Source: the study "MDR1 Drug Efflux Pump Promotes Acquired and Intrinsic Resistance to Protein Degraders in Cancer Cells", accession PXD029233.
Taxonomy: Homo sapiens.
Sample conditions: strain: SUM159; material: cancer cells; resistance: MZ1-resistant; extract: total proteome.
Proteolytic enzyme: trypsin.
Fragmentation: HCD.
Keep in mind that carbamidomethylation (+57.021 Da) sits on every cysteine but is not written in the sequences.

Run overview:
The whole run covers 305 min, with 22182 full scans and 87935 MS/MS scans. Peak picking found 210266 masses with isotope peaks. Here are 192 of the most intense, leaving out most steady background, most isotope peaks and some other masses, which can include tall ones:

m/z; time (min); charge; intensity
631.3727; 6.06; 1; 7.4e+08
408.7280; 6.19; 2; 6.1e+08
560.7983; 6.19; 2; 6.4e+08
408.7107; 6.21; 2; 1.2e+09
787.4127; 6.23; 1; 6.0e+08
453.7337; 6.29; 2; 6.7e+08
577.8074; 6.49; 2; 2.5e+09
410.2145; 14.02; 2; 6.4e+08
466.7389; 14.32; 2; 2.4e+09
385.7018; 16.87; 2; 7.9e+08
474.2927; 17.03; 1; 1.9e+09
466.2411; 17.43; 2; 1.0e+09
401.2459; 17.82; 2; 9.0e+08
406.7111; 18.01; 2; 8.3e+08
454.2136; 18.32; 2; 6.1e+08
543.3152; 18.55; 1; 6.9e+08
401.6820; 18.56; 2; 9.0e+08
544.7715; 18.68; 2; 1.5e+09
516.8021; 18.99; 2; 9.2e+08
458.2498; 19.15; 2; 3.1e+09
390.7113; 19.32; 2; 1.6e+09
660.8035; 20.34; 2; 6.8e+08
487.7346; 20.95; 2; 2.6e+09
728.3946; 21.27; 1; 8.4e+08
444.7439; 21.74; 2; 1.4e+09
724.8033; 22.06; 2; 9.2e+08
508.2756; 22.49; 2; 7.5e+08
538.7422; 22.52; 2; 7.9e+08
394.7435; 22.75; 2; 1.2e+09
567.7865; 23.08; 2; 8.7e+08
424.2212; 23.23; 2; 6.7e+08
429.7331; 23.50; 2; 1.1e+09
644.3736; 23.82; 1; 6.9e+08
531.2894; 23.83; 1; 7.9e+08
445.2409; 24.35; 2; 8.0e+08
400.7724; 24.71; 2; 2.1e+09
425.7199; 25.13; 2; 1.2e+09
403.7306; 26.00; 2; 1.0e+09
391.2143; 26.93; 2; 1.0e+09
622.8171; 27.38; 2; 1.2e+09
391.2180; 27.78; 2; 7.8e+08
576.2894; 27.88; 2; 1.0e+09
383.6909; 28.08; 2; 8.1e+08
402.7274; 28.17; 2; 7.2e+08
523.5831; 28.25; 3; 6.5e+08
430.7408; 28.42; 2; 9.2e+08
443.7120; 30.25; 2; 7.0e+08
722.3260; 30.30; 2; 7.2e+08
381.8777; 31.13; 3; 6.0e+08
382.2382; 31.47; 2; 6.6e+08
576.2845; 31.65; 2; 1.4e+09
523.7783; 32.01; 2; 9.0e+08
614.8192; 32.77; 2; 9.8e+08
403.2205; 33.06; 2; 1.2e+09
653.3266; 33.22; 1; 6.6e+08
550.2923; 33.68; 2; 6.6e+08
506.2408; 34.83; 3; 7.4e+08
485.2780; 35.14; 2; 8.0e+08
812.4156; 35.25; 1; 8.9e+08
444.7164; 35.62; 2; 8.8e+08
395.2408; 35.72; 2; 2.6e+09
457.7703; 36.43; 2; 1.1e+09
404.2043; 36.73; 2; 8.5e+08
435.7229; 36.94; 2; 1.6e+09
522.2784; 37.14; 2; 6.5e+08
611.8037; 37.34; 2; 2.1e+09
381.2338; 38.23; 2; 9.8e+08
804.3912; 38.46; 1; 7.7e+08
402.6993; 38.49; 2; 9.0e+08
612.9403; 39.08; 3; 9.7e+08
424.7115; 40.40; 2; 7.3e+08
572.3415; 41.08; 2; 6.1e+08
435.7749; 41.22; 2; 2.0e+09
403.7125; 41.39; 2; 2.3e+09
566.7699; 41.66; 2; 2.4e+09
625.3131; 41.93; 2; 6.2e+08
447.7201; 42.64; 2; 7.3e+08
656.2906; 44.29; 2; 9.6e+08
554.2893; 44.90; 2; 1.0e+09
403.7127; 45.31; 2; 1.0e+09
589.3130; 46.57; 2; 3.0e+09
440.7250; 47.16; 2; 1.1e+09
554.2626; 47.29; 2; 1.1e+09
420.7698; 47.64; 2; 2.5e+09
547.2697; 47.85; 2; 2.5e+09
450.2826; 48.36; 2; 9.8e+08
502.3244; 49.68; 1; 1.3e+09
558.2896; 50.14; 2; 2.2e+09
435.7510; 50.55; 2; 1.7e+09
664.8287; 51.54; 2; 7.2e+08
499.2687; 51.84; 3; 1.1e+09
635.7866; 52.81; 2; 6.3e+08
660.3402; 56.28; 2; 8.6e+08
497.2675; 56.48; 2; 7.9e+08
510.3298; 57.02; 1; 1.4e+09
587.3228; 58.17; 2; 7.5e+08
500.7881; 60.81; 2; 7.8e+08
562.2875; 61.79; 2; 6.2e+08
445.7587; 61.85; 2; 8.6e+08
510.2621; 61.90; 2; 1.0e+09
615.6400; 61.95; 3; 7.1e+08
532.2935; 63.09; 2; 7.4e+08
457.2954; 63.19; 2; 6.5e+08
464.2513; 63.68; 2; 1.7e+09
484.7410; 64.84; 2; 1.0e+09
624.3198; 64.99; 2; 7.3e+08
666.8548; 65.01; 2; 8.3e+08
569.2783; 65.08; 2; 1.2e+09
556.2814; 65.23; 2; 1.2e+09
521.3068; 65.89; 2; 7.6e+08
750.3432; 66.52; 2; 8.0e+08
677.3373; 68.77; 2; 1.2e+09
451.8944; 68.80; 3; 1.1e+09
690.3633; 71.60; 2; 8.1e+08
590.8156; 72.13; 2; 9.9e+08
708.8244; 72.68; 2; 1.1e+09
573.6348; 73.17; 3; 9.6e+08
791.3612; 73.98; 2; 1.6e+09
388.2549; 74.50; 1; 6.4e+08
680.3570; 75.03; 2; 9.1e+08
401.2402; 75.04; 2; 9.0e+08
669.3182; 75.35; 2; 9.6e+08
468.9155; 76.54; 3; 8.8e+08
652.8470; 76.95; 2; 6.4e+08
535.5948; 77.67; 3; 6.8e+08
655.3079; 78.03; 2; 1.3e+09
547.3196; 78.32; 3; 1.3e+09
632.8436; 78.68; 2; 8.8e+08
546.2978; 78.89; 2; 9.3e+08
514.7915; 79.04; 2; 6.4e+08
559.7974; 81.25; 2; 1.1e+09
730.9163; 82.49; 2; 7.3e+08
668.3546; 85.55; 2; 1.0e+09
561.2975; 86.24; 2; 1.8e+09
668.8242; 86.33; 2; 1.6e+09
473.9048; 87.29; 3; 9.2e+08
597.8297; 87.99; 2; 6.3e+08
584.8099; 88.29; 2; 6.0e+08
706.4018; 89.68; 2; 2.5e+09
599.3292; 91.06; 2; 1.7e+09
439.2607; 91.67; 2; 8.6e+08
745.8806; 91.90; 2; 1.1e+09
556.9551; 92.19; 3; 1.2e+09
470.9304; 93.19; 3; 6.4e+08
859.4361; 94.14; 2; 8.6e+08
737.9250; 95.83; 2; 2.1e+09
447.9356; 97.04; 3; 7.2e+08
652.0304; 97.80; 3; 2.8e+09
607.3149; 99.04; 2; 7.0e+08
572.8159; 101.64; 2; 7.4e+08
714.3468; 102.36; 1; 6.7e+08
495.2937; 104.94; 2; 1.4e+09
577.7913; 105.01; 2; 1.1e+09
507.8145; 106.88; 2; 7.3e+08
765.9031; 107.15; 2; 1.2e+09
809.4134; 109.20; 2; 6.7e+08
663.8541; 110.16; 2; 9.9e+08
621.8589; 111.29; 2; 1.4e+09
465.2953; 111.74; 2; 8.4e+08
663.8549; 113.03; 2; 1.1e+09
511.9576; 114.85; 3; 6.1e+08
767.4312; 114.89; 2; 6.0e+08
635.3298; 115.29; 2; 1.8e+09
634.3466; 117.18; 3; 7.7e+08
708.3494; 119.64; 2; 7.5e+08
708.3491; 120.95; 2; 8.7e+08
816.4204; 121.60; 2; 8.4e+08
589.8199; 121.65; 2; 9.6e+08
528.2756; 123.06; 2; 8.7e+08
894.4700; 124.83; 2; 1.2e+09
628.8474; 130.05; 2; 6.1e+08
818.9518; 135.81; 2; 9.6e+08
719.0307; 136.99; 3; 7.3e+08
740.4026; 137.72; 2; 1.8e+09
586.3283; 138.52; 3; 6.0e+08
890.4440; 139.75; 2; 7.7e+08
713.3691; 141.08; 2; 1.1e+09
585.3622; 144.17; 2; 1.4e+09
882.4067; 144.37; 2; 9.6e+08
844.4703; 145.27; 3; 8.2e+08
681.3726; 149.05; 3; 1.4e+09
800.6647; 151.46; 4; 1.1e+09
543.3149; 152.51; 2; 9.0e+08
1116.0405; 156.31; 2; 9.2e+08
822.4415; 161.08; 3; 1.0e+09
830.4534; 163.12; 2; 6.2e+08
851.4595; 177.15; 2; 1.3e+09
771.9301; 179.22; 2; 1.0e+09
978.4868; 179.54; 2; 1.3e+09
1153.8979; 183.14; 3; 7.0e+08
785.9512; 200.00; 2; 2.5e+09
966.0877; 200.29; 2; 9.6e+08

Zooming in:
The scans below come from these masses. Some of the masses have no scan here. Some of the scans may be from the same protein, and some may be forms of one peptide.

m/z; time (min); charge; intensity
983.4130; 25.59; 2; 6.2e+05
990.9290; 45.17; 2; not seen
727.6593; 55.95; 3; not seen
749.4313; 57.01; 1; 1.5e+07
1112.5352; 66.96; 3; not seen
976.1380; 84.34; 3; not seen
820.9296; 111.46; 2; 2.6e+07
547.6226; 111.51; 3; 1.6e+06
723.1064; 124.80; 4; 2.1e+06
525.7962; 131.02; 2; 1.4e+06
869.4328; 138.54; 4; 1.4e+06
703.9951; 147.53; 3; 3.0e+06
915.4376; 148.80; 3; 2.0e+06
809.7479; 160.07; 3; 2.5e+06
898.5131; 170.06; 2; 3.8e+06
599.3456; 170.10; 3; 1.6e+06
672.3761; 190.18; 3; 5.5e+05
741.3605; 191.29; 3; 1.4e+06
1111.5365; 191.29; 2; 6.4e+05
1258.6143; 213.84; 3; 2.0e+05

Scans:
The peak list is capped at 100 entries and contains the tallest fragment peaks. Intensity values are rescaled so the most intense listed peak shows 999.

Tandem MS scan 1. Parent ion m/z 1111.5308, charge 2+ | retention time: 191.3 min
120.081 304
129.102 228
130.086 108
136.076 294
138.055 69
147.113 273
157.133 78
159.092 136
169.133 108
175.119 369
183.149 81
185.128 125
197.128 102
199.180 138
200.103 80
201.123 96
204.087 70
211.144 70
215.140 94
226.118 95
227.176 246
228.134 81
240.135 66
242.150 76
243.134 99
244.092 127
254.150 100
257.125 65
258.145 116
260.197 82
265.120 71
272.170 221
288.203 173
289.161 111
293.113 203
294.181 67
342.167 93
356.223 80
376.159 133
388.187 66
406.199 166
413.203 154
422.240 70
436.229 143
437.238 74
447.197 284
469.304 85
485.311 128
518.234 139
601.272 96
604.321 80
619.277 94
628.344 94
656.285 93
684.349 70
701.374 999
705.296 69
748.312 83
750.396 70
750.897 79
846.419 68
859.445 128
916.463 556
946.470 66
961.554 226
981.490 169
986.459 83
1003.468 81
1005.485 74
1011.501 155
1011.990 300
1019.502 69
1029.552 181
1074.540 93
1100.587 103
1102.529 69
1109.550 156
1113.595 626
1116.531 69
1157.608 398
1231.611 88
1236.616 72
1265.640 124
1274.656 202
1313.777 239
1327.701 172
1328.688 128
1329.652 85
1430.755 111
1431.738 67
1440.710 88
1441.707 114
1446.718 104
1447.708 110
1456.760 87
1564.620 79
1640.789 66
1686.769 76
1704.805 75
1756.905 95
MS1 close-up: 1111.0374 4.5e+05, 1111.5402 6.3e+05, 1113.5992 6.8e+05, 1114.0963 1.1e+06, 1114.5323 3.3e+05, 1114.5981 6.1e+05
Match: [Carbamyl]-FGQAATM[Oxidation]EGIGAIGGTPPAFNR [85%]
What each peak is: 120.081 is F immonium | 175.119 is y1 | 228.134 is GIG internal | 242.150 is IGA internal | 257.125 is GQA internal | 289.161 is y2 | 376.159 is b3 | 436.229 is y3 | 447.197 is b4 | 518.234 is b5 | 601.272 is b6-18 | 604.321 is y5 | 619.277 is b6 | 684.349 is y6-17 | 701.374 is y6 | 748.312 is b7-18 | 859.445 is y8 | 916.463 is y9 | 1029.552 is y10 | 1100.587 is y11 | 1102.529 is precursor-18^2 | 1157.608 is y12 | 1327.701 is y14 | 1456.760 is y15

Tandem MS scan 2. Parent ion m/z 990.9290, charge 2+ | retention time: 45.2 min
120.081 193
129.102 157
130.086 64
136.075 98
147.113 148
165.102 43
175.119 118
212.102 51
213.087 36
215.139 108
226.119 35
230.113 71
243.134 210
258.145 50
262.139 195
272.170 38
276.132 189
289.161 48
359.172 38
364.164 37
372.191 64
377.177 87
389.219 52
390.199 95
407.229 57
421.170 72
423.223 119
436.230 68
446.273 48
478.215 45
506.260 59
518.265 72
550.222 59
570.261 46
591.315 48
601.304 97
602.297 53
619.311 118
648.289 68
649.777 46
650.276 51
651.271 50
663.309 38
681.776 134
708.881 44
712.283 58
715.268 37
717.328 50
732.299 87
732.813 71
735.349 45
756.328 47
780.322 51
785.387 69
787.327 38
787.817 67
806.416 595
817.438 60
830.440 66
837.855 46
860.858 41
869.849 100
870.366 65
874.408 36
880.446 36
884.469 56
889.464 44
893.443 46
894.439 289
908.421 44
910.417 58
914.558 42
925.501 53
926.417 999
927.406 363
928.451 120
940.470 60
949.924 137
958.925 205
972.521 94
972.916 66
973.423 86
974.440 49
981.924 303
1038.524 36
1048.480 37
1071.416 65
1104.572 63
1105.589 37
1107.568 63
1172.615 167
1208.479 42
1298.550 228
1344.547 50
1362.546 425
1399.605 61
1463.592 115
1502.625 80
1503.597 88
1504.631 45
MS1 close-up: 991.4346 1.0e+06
Match: ELFQTPGHTEESM[Oxidation]TDDK [99%]
What each peak is: 120.081 is F immonium | 129.102 is y1-18 | 130.086 is y1-17 | 147.113 is y1 | 215.139 is a2 | 243.134 is b2 | 262.139 is y2 | 372.191 is b3-18 | 389.219 is LFQ internal | 390.199 is b3 | 478.215 is y4 | 518.265 is b4 | 591.315 is a5 | 601.304 is b5-18 | 619.311 is b5 | 649.777 is y12-64^2 | 650.276 is y12-64^2 13C | 651.271 is PGHTEE internal | 681.776 is y12^2 | 712.283 is y6 | 732.299 is y13^2 | 787.327 is y14-18^2 | 787.817 is y14-17^2 | 860.858 is y15-18^2 | 926.417 is y16^2 | 958.925 is precursor-64^2 | 981.924 is precursor-18^2 | 1071.416 is y9 | 1208.479 is y10 | 1298.550 is y12-64 | 1344.547 is y12-18 | 1362.546 is y12 | 1399.605 is y13-64 | 1463.592 is y13

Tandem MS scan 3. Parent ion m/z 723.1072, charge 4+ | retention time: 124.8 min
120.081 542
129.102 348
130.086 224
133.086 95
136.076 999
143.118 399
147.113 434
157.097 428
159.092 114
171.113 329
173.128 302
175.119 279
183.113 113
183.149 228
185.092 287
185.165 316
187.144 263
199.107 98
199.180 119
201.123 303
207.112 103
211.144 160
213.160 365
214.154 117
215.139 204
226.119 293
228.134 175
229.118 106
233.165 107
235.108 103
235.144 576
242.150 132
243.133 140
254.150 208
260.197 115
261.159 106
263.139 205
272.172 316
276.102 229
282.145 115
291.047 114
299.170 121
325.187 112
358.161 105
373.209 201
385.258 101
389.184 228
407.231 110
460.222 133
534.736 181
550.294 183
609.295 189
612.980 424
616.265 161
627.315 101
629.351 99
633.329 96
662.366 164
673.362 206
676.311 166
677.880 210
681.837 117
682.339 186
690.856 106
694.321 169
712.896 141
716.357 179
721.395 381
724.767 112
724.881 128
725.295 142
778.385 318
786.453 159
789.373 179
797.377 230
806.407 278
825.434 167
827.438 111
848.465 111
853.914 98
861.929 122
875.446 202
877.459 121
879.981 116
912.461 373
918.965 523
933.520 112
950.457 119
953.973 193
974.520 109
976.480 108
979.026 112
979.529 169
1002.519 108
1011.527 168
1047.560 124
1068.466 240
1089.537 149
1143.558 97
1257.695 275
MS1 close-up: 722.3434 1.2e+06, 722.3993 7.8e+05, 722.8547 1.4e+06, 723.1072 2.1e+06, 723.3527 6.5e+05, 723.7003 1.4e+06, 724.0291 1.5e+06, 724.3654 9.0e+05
Match: M[Oxidation]QLASFLEDPQYQDQHSLHTEIIK as its M+2 isotope [90%]
What each peak is: 120.081 is F immonium | 129.102 is y1-18 | 130.086 is y1-17 | 136.076 is Y immonium | 147.113 is y1 | 187.144 is y3^2 | 260.197 is y2 | 276.102 is b2 | 325.187 is b3-64 | 358.161 is LED internal | 389.184 is b3 | 460.222 is b4 | 612.980 is y15^3 | 676.311 is b6-18 | 694.321 is b6 | 724.881 is y12^2 | 806.407 is y13^2 | 861.929 is y14-17^2 | 918.965 is y15^2 | 976.480 is y16^2

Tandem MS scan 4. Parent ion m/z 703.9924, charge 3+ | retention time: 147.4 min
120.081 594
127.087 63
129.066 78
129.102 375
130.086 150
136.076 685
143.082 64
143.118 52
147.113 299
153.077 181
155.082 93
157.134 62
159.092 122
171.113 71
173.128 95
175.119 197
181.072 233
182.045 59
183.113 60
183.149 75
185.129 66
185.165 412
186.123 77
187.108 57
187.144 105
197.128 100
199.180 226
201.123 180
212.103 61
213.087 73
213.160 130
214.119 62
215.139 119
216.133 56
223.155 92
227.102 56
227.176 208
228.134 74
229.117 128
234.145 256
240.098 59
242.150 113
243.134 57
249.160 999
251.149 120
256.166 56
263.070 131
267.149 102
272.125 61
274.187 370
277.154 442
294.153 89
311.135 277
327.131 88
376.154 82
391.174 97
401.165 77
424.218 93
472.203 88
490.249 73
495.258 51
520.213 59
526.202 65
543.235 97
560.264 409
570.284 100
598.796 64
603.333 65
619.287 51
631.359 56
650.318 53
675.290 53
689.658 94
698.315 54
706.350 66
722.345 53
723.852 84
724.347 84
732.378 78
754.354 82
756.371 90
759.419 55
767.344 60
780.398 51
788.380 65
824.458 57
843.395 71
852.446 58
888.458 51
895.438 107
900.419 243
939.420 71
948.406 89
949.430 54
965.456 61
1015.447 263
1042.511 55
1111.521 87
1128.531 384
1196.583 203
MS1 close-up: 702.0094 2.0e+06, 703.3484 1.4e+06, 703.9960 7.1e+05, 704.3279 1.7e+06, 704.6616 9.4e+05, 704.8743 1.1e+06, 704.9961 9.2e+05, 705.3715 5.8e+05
Match: [Carbamyl]-HLNEIDLFHCIDPNDSK [90%]
What each peak is: 120.081 is F immonium | 129.102 is y1-18 | 130.086 is y1-17 | 147.113 is y1 | 153.077 is a1 | 181.072 is b1 | 216.133 is y2-18 | 234.145 is y2 | 272.125 is y5-17^2 | 294.153 is b2 | 327.131 is DPN internal | 391.174 is b3-17 | 472.203 is NEID internal | 520.213 is b4-17 | 543.235 is y9^2 | 560.264 is y5 | 650.318 is b5 | 675.290 is y6 | 698.315 is precursor-17^3 | 767.344 is b12-17^2 | 788.380 is y7 | 948.406 is y8 | 965.456 is y16^2

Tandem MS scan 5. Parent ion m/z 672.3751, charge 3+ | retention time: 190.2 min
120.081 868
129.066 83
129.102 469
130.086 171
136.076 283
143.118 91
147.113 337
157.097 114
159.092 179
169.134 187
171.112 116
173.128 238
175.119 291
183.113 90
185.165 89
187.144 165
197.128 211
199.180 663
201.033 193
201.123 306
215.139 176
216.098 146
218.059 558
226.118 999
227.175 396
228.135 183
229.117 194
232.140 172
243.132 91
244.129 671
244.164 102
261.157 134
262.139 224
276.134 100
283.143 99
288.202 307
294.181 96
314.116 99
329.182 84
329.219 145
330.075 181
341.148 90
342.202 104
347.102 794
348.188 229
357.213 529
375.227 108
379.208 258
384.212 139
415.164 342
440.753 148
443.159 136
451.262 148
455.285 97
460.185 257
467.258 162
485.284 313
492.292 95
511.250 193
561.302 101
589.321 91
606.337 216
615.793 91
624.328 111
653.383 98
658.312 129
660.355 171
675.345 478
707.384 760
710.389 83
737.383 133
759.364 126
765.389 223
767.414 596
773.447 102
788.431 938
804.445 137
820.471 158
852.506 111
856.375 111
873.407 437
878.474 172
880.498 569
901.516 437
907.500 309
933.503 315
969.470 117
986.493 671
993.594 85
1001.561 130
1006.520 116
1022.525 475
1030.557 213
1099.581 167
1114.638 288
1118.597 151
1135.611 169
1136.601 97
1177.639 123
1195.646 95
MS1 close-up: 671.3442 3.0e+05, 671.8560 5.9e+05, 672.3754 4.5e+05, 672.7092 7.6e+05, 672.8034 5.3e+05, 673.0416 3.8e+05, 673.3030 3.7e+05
Match: RLSQPAGGLLDSITNIFGR [99%]
What each peak is: 120.081 is F immonium | 175.119 is y1 | 226.118 is PAG internal | 228.135 is GGL internal | 232.140 is y2 | 283.143 is PAGG internal | 329.182 is LSQ internal | 342.202 is LLD internal | 379.208 is y3 | 384.212 is b8^2 | 440.753 is b9^2 | 485.284 is b4 | 492.292 is y4 | 606.337 is y5 | 707.384 is y6 | 710.389 is b7 | 767.414 is b8 | 820.471 is y7 | 852.506 is a9 | 880.498 is b9 | 907.500 is y8 | 993.594 is b10 | 1022.525 is y9 | 1118.597 is y10-17 | 1135.611 is y10 | 1177.639 is b12-18 | 1195.646 is b12

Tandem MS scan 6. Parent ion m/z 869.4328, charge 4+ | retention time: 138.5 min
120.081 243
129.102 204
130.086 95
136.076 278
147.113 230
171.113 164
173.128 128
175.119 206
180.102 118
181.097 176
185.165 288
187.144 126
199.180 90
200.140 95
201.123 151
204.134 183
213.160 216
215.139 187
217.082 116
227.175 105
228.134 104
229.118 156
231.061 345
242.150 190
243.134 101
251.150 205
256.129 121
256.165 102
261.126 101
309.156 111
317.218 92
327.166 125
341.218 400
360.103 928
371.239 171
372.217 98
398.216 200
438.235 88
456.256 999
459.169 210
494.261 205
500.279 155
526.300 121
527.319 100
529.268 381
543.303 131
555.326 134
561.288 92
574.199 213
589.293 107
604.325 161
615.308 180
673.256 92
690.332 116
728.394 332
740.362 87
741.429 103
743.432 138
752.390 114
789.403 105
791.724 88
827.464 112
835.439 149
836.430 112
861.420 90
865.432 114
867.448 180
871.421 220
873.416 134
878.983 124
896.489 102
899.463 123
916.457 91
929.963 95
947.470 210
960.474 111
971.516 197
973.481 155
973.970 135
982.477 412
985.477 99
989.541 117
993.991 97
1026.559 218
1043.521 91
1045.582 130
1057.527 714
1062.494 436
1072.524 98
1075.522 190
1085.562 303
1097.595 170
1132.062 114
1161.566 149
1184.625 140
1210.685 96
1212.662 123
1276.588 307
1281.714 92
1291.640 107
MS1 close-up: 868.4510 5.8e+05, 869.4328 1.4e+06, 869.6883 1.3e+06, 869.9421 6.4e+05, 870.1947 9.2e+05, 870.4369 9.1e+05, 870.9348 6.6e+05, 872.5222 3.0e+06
Match: IEIHEQEAILHNFSSTNPTQVNGSVIDEPVR as its M+1 isotope [45%]; IEIHEQEAILHNFSSTNPTQ[Deamidated]VNGSVIDEPVR [15%]; IEIHEQEAILHN[Deamidated]FSSTNPTQVNGSVIDEPVR [10%]; IEIHEQEAILHNFSSTN[Deamidated]PTQVNGSVIDEPVR [10%]
What each peak is (best match): 120.081 is F immonium | 175.119 is y1 | 215.139 is a2 | 243.134 is b2 | 371.239 is y3 | 500.279 is y4 | 615.308 is y5 | 728.394 is y6 | 827.464 is y7 | 861.420 is b7-18 | 896.489 is y8-18 | 916.457 is b16-18^2 | 971.516 is y9 | 973.481 is b17-18^2 | 973.970 is b17-17^2 | 982.477 is b17^2 | 1072.524 is b19-18^2 | 1085.562 is y10 | 1184.625 is y11

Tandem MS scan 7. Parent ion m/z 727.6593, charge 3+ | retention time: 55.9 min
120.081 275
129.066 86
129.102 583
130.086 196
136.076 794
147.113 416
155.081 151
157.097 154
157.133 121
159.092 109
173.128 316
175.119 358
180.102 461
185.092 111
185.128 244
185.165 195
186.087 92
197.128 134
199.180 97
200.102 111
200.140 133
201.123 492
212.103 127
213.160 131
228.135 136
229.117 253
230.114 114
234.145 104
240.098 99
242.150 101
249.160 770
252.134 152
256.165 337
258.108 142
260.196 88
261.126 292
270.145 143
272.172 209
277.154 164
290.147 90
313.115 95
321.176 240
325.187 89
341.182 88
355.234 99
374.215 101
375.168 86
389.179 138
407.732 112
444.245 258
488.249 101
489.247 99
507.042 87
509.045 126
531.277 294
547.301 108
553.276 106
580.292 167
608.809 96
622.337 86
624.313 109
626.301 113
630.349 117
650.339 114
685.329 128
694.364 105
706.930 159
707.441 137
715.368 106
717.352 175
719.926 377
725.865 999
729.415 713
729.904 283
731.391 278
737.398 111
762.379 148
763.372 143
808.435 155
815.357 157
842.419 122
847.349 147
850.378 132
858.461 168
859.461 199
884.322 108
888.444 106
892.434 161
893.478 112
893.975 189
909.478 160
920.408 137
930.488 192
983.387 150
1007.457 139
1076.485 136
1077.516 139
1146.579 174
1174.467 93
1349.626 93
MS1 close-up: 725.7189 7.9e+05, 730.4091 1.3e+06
Match: IM[Oxidation]QVNGWDMTM[Dioxidation]VTHDQAR [25%]; IM[Oxidation]QVNGWDM[Dioxidation]TMVTHDQAR [10%]
What each peak is (best match): 159.092 is W immonium | 175.119 is y1 | 197.128 is b2-64 | 261.126 is b2 | 325.187 is b3-64 | 374.215 is y3 | 389.179 is b3 | 488.249 is b4 | 489.247 is y4 | 626.301 is y5 | 847.349 is y14^2

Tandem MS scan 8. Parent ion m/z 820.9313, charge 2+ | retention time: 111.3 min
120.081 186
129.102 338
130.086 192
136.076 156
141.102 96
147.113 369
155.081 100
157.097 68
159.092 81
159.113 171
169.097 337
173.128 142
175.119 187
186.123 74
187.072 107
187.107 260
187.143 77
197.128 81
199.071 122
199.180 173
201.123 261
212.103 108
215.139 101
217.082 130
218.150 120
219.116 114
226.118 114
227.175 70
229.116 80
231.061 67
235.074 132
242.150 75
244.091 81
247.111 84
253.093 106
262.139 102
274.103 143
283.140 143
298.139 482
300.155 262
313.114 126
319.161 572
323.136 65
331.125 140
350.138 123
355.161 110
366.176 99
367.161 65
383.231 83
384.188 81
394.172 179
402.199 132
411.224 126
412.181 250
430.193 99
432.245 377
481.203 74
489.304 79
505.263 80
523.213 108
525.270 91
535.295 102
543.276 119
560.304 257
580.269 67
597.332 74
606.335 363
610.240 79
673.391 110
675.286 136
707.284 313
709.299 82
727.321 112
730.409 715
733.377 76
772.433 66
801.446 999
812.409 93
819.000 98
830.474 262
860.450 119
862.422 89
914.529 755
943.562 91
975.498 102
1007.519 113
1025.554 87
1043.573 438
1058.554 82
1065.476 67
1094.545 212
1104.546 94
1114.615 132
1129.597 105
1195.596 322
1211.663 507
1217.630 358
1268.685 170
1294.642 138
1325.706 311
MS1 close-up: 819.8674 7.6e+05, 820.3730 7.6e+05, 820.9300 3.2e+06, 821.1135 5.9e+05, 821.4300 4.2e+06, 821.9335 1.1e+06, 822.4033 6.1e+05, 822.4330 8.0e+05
Match: VSEGGPAEIAGLQIGDK [99%]
What each peak is: 129.102 is y1-18 | 130.086 is y1-17 | 147.113 is y1 | 155.081 is GP internal | 159.113 is a2 | 169.097 is b2-18 | 187.072 is EG internal | 187.107 is b2 | 199.071 is SE-18 internal | 212.103 is GGP internal | 217.082 is SE internal | 226.118 is GPA internal | 242.150 is LQ internal | 244.091 is EGG internal | 262.139 is y2 | 274.103 is SEG internal | 283.140 is GGPA internal | 298.139 is b3-18 | 319.161 is y3 | 331.125 is SEGG internal | 355.161 is b4-18 | 402.199 is a5 | 411.224 is PAEI internal | 412.181 is b5-18 | 430.193 is b5 | 432.245 is y4 | 543.276 is y5-17 | 560.304 is y5 | 580.269 is b7-18 | 597.332 is y12-18^2 | 606.335 is y12^2 | 673.391 is y6 | 727.321 is b8 | 730.409 is y7 | 801.446 is y8 | 812.409 is precursor-17^2 | 914.529 is y9 | 1025.554 is y10-18 | 1043.573 is y10 | 1114.615 is y11 | 1211.663 is y12 | 1268.685 is y13 | 1325.706 is y14

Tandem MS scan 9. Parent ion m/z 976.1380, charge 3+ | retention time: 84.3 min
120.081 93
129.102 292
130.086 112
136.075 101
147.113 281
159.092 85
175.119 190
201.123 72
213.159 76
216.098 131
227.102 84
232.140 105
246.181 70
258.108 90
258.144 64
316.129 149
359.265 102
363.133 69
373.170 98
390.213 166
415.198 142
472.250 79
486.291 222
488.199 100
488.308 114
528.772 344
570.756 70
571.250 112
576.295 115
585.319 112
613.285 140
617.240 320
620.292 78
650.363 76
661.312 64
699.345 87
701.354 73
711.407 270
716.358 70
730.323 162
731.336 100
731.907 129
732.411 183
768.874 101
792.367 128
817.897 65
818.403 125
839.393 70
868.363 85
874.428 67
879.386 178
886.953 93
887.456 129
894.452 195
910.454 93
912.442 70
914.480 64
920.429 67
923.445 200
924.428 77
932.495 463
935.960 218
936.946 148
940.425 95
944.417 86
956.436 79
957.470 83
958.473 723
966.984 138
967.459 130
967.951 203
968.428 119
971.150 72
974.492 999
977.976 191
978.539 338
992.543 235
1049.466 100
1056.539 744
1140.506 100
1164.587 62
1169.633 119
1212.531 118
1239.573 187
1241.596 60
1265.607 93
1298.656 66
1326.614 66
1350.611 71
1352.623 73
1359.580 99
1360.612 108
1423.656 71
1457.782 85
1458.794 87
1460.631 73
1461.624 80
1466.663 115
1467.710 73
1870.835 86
Match: KEEPEPETEAVSSSQEIPTM[Oxidation]PQPIEK [99%]
What each peak is: 129.102 is y1-18 | 130.086 is y1-17 | 147.113 is y1 | 258.144 is b2 | 486.291 is y4 | 528.772 is y9^2 | 570.756 is b10^2 | 571.250 is PTM[Oxidation]PQ internal | 585.319 is y10^2 | 613.285 is b5 | 620.292 is b11^2 | 711.407 is y6 | 879.386 is b16^2 | 940.425 is b8 | 992.543 is y9-64 | 1056.539 is y9 | 1140.506 is b10 | 1169.633 is y10 | 1212.531 is b22-17^2 | 1239.573 is b11 | 1298.656 is y11 | 1326.614 is b12 | 1870.835 is b17

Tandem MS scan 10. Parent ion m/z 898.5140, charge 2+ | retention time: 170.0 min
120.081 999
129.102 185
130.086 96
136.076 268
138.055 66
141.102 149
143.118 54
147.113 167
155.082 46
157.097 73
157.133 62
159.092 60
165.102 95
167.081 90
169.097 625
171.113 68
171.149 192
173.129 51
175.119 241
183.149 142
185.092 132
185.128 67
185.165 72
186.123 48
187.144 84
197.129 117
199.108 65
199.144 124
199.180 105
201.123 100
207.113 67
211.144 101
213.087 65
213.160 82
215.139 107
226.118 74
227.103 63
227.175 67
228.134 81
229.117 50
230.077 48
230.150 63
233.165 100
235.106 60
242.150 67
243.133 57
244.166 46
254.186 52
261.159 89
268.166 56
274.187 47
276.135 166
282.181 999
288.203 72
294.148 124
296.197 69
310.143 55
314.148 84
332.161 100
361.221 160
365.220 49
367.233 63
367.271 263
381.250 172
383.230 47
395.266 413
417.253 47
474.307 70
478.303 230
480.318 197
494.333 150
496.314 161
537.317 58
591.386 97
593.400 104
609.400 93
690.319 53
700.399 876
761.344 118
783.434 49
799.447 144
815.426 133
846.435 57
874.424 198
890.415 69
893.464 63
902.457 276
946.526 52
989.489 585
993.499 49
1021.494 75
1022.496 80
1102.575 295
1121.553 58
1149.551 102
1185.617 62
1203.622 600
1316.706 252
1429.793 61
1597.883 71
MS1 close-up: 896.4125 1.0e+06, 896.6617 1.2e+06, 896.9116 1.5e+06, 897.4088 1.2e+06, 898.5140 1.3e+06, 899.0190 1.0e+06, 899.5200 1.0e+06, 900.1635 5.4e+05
Match: VVPALITLSSDPEISVR [99%]
What each peak is: 171.149 is a2 | 175.119 is y1 | 199.144 is b2 | 268.166 is VPA internal | 274.187 is y2 | 282.181 is PAL internal | 296.197 is b3 | 361.221 is y3 | 367.233 is b4 | 381.250 is VPAL internal | 395.266 is PALI internal | 474.307 is y4 | 480.318 is b5 | 496.314 is PALIT internal | 593.400 is b6 | 609.400 is PALITL internal | 700.399 is y6 | 799.447 is y15^2 | 815.426 is y7 | 902.457 is y8 | 989.489 is y9 | 1102.575 is y10 | 1185.617 is y11-18 | 1203.622 is y11 | 1316.706 is y12 | 1429.793 is y13 | 1597.883 is y15

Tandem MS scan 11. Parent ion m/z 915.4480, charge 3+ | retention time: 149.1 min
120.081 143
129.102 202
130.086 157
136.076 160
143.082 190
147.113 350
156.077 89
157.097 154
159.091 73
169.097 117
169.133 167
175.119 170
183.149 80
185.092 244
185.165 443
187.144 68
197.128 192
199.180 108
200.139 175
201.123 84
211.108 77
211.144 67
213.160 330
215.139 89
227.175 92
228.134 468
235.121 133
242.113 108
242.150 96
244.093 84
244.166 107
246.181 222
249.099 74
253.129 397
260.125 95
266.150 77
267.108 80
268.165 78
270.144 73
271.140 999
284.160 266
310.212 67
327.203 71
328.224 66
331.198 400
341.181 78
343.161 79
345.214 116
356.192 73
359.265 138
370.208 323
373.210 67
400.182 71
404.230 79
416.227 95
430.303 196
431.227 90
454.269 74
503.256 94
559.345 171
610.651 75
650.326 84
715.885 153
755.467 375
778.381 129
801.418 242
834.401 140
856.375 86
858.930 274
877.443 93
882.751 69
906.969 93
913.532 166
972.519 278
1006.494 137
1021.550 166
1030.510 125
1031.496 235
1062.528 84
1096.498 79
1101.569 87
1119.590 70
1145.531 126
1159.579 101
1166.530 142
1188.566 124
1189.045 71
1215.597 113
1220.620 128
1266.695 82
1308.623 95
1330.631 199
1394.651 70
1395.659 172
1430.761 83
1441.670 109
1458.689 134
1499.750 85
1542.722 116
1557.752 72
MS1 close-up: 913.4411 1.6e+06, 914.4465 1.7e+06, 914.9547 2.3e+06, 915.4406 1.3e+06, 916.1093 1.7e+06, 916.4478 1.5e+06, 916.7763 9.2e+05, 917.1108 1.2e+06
Match: VPATALCVFDAHDGEVNAVQFSPGSR [90%]
What each peak is: 120.081 is F immonium | 169.133 is a2 | 175.119 is y1 | 197.128 is b2 | 268.165 is b3 | 416.227 is y4 | 503.256 is y5 | 650.326 is y6 | 778.381 is y7 | 877.443 is y8 | 1062.528 is y10 | 1096.498 is y20^2 | 1188.566 is y22^2 | 1330.631 is y13-17

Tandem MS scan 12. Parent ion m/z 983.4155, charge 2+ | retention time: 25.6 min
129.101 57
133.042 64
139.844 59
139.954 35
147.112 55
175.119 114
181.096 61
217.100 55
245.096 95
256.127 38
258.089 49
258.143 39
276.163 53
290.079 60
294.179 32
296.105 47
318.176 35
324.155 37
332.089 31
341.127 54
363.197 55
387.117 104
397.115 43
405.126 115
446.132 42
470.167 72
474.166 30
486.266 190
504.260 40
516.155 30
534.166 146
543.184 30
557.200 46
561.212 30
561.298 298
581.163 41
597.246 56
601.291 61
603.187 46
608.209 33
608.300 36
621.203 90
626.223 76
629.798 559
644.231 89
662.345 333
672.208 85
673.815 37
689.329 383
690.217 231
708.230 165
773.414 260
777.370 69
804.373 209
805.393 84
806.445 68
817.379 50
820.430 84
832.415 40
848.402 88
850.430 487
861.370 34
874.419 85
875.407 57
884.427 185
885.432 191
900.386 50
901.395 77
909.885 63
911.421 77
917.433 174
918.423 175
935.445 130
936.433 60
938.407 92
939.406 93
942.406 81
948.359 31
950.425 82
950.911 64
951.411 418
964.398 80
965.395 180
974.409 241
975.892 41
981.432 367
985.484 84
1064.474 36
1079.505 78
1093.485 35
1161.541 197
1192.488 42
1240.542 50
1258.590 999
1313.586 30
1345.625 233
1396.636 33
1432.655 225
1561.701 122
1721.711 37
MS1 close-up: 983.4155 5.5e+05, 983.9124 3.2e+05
Match: M[Oxidation]PCESSPPESADTPTSTR [99%]
What each peak is: 133.042 is C(cam) immonium | 175.119 is y1 | 181.096 is b2-64 | 217.100 is a2 | 245.096 is b2 | 258.089 is PC internal | 276.163 is y2 | 290.079 is CE internal | 324.155 is PPE internal | 341.127 is b3-64 | 363.197 is y3 | 387.117 is b3-18 | 405.126 is b3 | 470.167 is b4-64 | 474.166 is PCES internal | 516.155 is b4-18 | 534.166 is b4 | 557.200 is b5-64 | 561.298 is y5 | 603.187 is b5-18 | 621.203 is b5 | 629.798 is y12^2 | 644.231 is b6-64 | 662.345 is y6 | 690.217 is b6-18 | 708.230 is b6 | 777.370 is y7 | 848.402 is y8 | 861.370 is y16^2 | 901.395 is y17-17^2 | 909.885 is y17^2 | 917.433 is y9-18 | 918.423 is y9-17 | 935.445 is y9 | 951.411 is precursor-64^2 | 974.409 is precursor-18^2 | 1064.474 is y10 | 1161.541 is y11 | 1258.590 is y12 | 1345.625 is y13 | 1432.655 is y14 | 1561.701 is y15 | 1721.711 is y16

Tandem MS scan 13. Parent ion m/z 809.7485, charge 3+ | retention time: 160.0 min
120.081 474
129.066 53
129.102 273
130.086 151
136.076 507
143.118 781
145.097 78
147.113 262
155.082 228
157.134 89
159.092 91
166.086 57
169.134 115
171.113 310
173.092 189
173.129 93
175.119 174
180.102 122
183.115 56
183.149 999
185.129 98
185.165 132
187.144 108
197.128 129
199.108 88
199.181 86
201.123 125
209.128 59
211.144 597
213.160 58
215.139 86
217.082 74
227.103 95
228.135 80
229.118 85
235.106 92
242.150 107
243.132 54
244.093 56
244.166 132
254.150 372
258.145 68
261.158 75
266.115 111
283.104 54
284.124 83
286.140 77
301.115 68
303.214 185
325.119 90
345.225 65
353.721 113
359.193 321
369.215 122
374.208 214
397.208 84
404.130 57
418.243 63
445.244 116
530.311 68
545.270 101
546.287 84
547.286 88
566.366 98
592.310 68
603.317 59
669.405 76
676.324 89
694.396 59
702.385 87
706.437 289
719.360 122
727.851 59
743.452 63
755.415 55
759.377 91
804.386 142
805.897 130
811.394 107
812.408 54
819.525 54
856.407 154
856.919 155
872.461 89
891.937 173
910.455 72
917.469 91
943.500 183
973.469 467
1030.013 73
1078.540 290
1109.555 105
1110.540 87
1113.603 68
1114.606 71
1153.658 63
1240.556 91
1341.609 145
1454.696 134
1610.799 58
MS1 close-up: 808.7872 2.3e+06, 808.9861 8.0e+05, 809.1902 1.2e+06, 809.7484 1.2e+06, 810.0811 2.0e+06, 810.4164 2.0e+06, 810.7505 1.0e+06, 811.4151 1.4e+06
Match: ATVPIYATGVLTCYIQEEDRK [99%]
What each peak is: 129.102 is y1-18 | 130.086 is y1-17 | 136.076 is Y immonium | 145.097 is a2 | 147.113 is y1 | 155.082 is b2-18 | 173.092 is b2 | 244.166 is a3 | 254.150 is b3-18 | 258.145 is TGV internal | 303.214 is y2 | 369.215 is b4 | 374.208 is PIY internal | 418.243 is y3 | 445.244 is PIYA internal | 547.286 is y4 | 603.317 is PIYATG internal | 676.324 is y5 | 719.360 is y18^3 | 727.851 is y11^2 | 804.386 is y6 | 805.897 is y13^2 | 891.937 is y15^2 | 917.469 is y7 | 973.469 is y16^2 | 1030.013 is y17^2 | 1078.540 is y18^2 | 1240.556 is y9 | 1341.609 is y10 | 1454.696 is y11 | 1610.799 is y13

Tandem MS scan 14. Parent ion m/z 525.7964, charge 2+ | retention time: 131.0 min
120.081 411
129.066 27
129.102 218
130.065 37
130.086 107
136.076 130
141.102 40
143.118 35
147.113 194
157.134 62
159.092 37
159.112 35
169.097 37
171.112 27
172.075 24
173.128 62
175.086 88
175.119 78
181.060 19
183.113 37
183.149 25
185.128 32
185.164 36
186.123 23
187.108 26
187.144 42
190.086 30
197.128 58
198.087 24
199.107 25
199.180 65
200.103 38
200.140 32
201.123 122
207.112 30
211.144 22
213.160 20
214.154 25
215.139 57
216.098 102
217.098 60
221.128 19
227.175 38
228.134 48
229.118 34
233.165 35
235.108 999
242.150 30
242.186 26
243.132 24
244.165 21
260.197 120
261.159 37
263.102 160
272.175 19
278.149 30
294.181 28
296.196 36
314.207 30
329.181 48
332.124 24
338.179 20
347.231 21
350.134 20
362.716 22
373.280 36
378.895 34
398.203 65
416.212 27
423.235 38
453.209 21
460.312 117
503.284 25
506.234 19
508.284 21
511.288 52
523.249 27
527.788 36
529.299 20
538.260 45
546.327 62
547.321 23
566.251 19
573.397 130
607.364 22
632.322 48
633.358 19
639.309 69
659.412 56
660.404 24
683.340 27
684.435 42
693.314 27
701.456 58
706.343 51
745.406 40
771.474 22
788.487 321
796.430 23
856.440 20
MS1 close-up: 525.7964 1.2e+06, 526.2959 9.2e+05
Match: DFSQISILK [99%]
What each peak is: 120.081 is F immonium | 129.102 is y1-18 | 130.086 is y1-17 | 147.113 is y1 | 173.128 is IS-28 internal | 183.113 is IS-18 internal | 198.087 is SQ-18 internal | 199.180 is IL-28 internal | 201.123 is IS internal | 214.154 is QI-28 internal | 216.098 is SQ internal | 227.175 is IL internal | 235.108 is a2 | 242.150 is QI internal | 242.186 is y2-18 | 260.197 is y2 | 263.102 is b2 | 296.196 is ISI-18 internal | 314.207 is ISI internal | 329.181 is SQI internal | 332.124 is b3-18 | 350.134 is b3 | 373.280 is y3 | 416.212 is SQIS internal | 460.312 is y4 | 573.397 is y5 | 684.435 is y6-17 | 701.456 is y6 | 788.487 is y7

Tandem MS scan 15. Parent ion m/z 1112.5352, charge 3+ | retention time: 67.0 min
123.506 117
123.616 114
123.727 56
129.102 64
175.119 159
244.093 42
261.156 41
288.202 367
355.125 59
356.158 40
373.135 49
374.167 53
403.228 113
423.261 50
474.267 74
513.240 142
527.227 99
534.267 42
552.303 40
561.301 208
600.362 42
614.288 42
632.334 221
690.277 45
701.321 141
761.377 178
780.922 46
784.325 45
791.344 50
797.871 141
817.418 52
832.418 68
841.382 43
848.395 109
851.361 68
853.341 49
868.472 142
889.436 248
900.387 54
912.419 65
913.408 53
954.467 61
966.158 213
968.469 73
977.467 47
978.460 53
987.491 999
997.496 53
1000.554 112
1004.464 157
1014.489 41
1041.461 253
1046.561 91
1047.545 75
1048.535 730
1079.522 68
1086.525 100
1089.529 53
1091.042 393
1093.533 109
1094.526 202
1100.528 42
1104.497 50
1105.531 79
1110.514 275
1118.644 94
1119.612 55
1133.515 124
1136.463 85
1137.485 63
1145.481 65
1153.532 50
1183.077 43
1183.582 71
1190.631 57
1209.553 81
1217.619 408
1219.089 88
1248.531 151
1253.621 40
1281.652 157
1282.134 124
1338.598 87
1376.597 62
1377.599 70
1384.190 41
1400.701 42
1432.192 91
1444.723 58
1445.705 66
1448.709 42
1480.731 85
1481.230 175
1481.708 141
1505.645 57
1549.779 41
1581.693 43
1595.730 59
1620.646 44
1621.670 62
Match: QSGTPPGM[Oxidation]GAPGVPGAAGVGGAGGREPSTASGGGQLNR as its M+2 isotope [50%]; QSGTPP[Oxidation]GMGAPGVPGAAGVGGAGGREPSTASGGGQLNR as its M+2 isotope [5%]
What each peak is (best match): 175.119 is y1 | 356.158 is b4-18 | 374.167 is b4 | 900.387 is b10 | 1086.525 is b26-18^2 | 1089.529 is b13-64 | 1091.042 is y25^2 | 1153.532 is b13 | 1217.619 is y28^2 | 1281.652 is y30^2 | 1432.192 is y33^2 | 1480.731 is y34^2 | 1481.230 is y34^2 13C

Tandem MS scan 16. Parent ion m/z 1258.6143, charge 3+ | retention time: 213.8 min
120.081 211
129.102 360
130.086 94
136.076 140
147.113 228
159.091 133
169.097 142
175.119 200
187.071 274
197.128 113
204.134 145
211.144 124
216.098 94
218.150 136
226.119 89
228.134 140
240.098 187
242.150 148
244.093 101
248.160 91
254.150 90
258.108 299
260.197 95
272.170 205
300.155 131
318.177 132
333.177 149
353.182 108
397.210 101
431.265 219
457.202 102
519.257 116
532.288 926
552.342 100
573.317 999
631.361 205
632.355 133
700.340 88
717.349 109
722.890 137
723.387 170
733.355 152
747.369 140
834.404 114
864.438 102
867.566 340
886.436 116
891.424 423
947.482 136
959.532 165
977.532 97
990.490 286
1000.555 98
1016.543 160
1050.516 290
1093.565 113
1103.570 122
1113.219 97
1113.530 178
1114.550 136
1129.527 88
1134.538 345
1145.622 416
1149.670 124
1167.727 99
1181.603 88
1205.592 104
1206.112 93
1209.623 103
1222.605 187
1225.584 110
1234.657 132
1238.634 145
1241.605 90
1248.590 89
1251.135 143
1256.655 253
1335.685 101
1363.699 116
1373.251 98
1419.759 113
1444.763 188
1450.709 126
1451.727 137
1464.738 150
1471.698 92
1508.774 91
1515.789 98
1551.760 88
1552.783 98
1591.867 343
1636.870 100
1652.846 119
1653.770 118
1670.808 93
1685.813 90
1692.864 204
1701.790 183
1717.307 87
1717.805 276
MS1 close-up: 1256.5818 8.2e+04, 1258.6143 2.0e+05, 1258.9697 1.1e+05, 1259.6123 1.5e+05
Match: LEPLVLQM[Oxidation]SSLESSGADPDWQELQIVGTCPDITK as its M+1 isotope [60%]; LEPLVLQM[Oxidation]SSLESSGADPDWQ[Deamidated]ELQIVGTCPDITK [10%]; LEPLVLQ[Deamidated]M[Oxidation]SSLESSGADPDWQELQIVGTCPDITK [10%]; LEPLVLQM[Oxidation]SSLESSGADPDWQELQ[Deamidated]IVGTCPDITK [5%]
What each peak is (best match): 129.102 is y1-18 | 130.086 is y1-17 | 147.113 is y1 | 159.091 is W immonium | 248.160 is y2 | 552.342 is b5 | 573.317 is y5 | 733.355 is y6 | 834.404 is y7 | 891.424 is y8 | 990.490 is y9 | 1103.570 is y10 | 1113.530 is y20-17^2 | 1717.307 is y31^2 | 1717.805 is y31^2 13C

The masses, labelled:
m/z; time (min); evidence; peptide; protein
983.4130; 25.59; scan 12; M[Oxidation]PCESSPPESADTPTSTR; MKI67
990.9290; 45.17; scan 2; ELFQTPGHTEESM[Oxidation]TDDK; MKI67
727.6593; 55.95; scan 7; IM[Oxidation]QVNGWDMTM[Dioxidation]VTHDQAR (only a guess); TAX1BP3, if the peptide is right
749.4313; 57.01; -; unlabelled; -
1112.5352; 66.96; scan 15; QSGTPPGM[Oxidation]GAPGVPGAAGVGGAGGREPSTASGGGQLNR as its M+2 isotope (uncertain); RELCH, if the peptide is right
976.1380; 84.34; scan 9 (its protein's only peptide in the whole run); KEEPEPETEAVSSSQEIPTM[Oxidation]PQPIEK; ZMYND11 (rests on one peptide)
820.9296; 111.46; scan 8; VSEGGPAEIAGLQIGDK; TAX1BP3
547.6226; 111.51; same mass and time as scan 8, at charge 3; VSEGGPAEIAGLQIGDK; TAX1BP3
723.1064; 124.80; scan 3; M[Oxidation]QLASFLEDPQYQDQHSLHTEIIK as its M+2 isotope; RELCH
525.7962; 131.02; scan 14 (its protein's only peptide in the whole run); DFSQISILK; AVL9 (rests on one peptide)
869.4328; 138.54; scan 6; IEIHEQEAILHNFSSTNPTQVNGSVIDEPVR as its M+1 isotope (only a guess); MKI67, if the peptide is right
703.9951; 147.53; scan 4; [Carbamyl]-HLNEIDLFHCIDPNDSK; PTGES3
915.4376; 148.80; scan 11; VPATALCVFDAHDGEVNAVQFSPGSR; ATG16L1
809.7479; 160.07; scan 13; ATVPIYATGVLTCYIQEEDRK; RELCH
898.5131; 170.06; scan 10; VVPALITLSSDPEISVR; a variant or close relative of RELCH
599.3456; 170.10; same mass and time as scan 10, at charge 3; VVPALITLSSDPEISVR; a variant or close relative of RELCH
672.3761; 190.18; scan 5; RLSQPAGGLLDSITNIFGR; ATG16L1
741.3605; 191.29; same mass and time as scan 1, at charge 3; [Carbamyl]-FGQAATM[Oxidation]EGIGAIGGTPPAFNR; NONO
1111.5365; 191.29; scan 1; [Carbamyl]-FGQAATM[Oxidation]EGIGAIGGTPPAFNR; NONO
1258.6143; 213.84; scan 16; LEPLVLQM[Oxidation]SSLESSGADPDWQELQIVGTCPDITK as its M+1 isotope (uncertain); LENG8

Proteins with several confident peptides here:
- Scans 2 and 12: 2 peptides of Proliferation marker protein Ki-67 (MKI67, P46013). These scans cover residues 1371-1388 and 1959-1975 of its 3256 residues. Scan 6 may belong here too.
- Scans 3, 10 and 13: 3 peptides of RAB11-binding protein RELCH (RELCH, Q9P260) or of its close relatives. Scan 15 may belong here too.
- Scans 5 and 11: 2 peptides of Autophagy-related protein 16-1 (ATG16L1, Q676U5). These scans cover residues 267-285 and 310-335 of its 607 residues.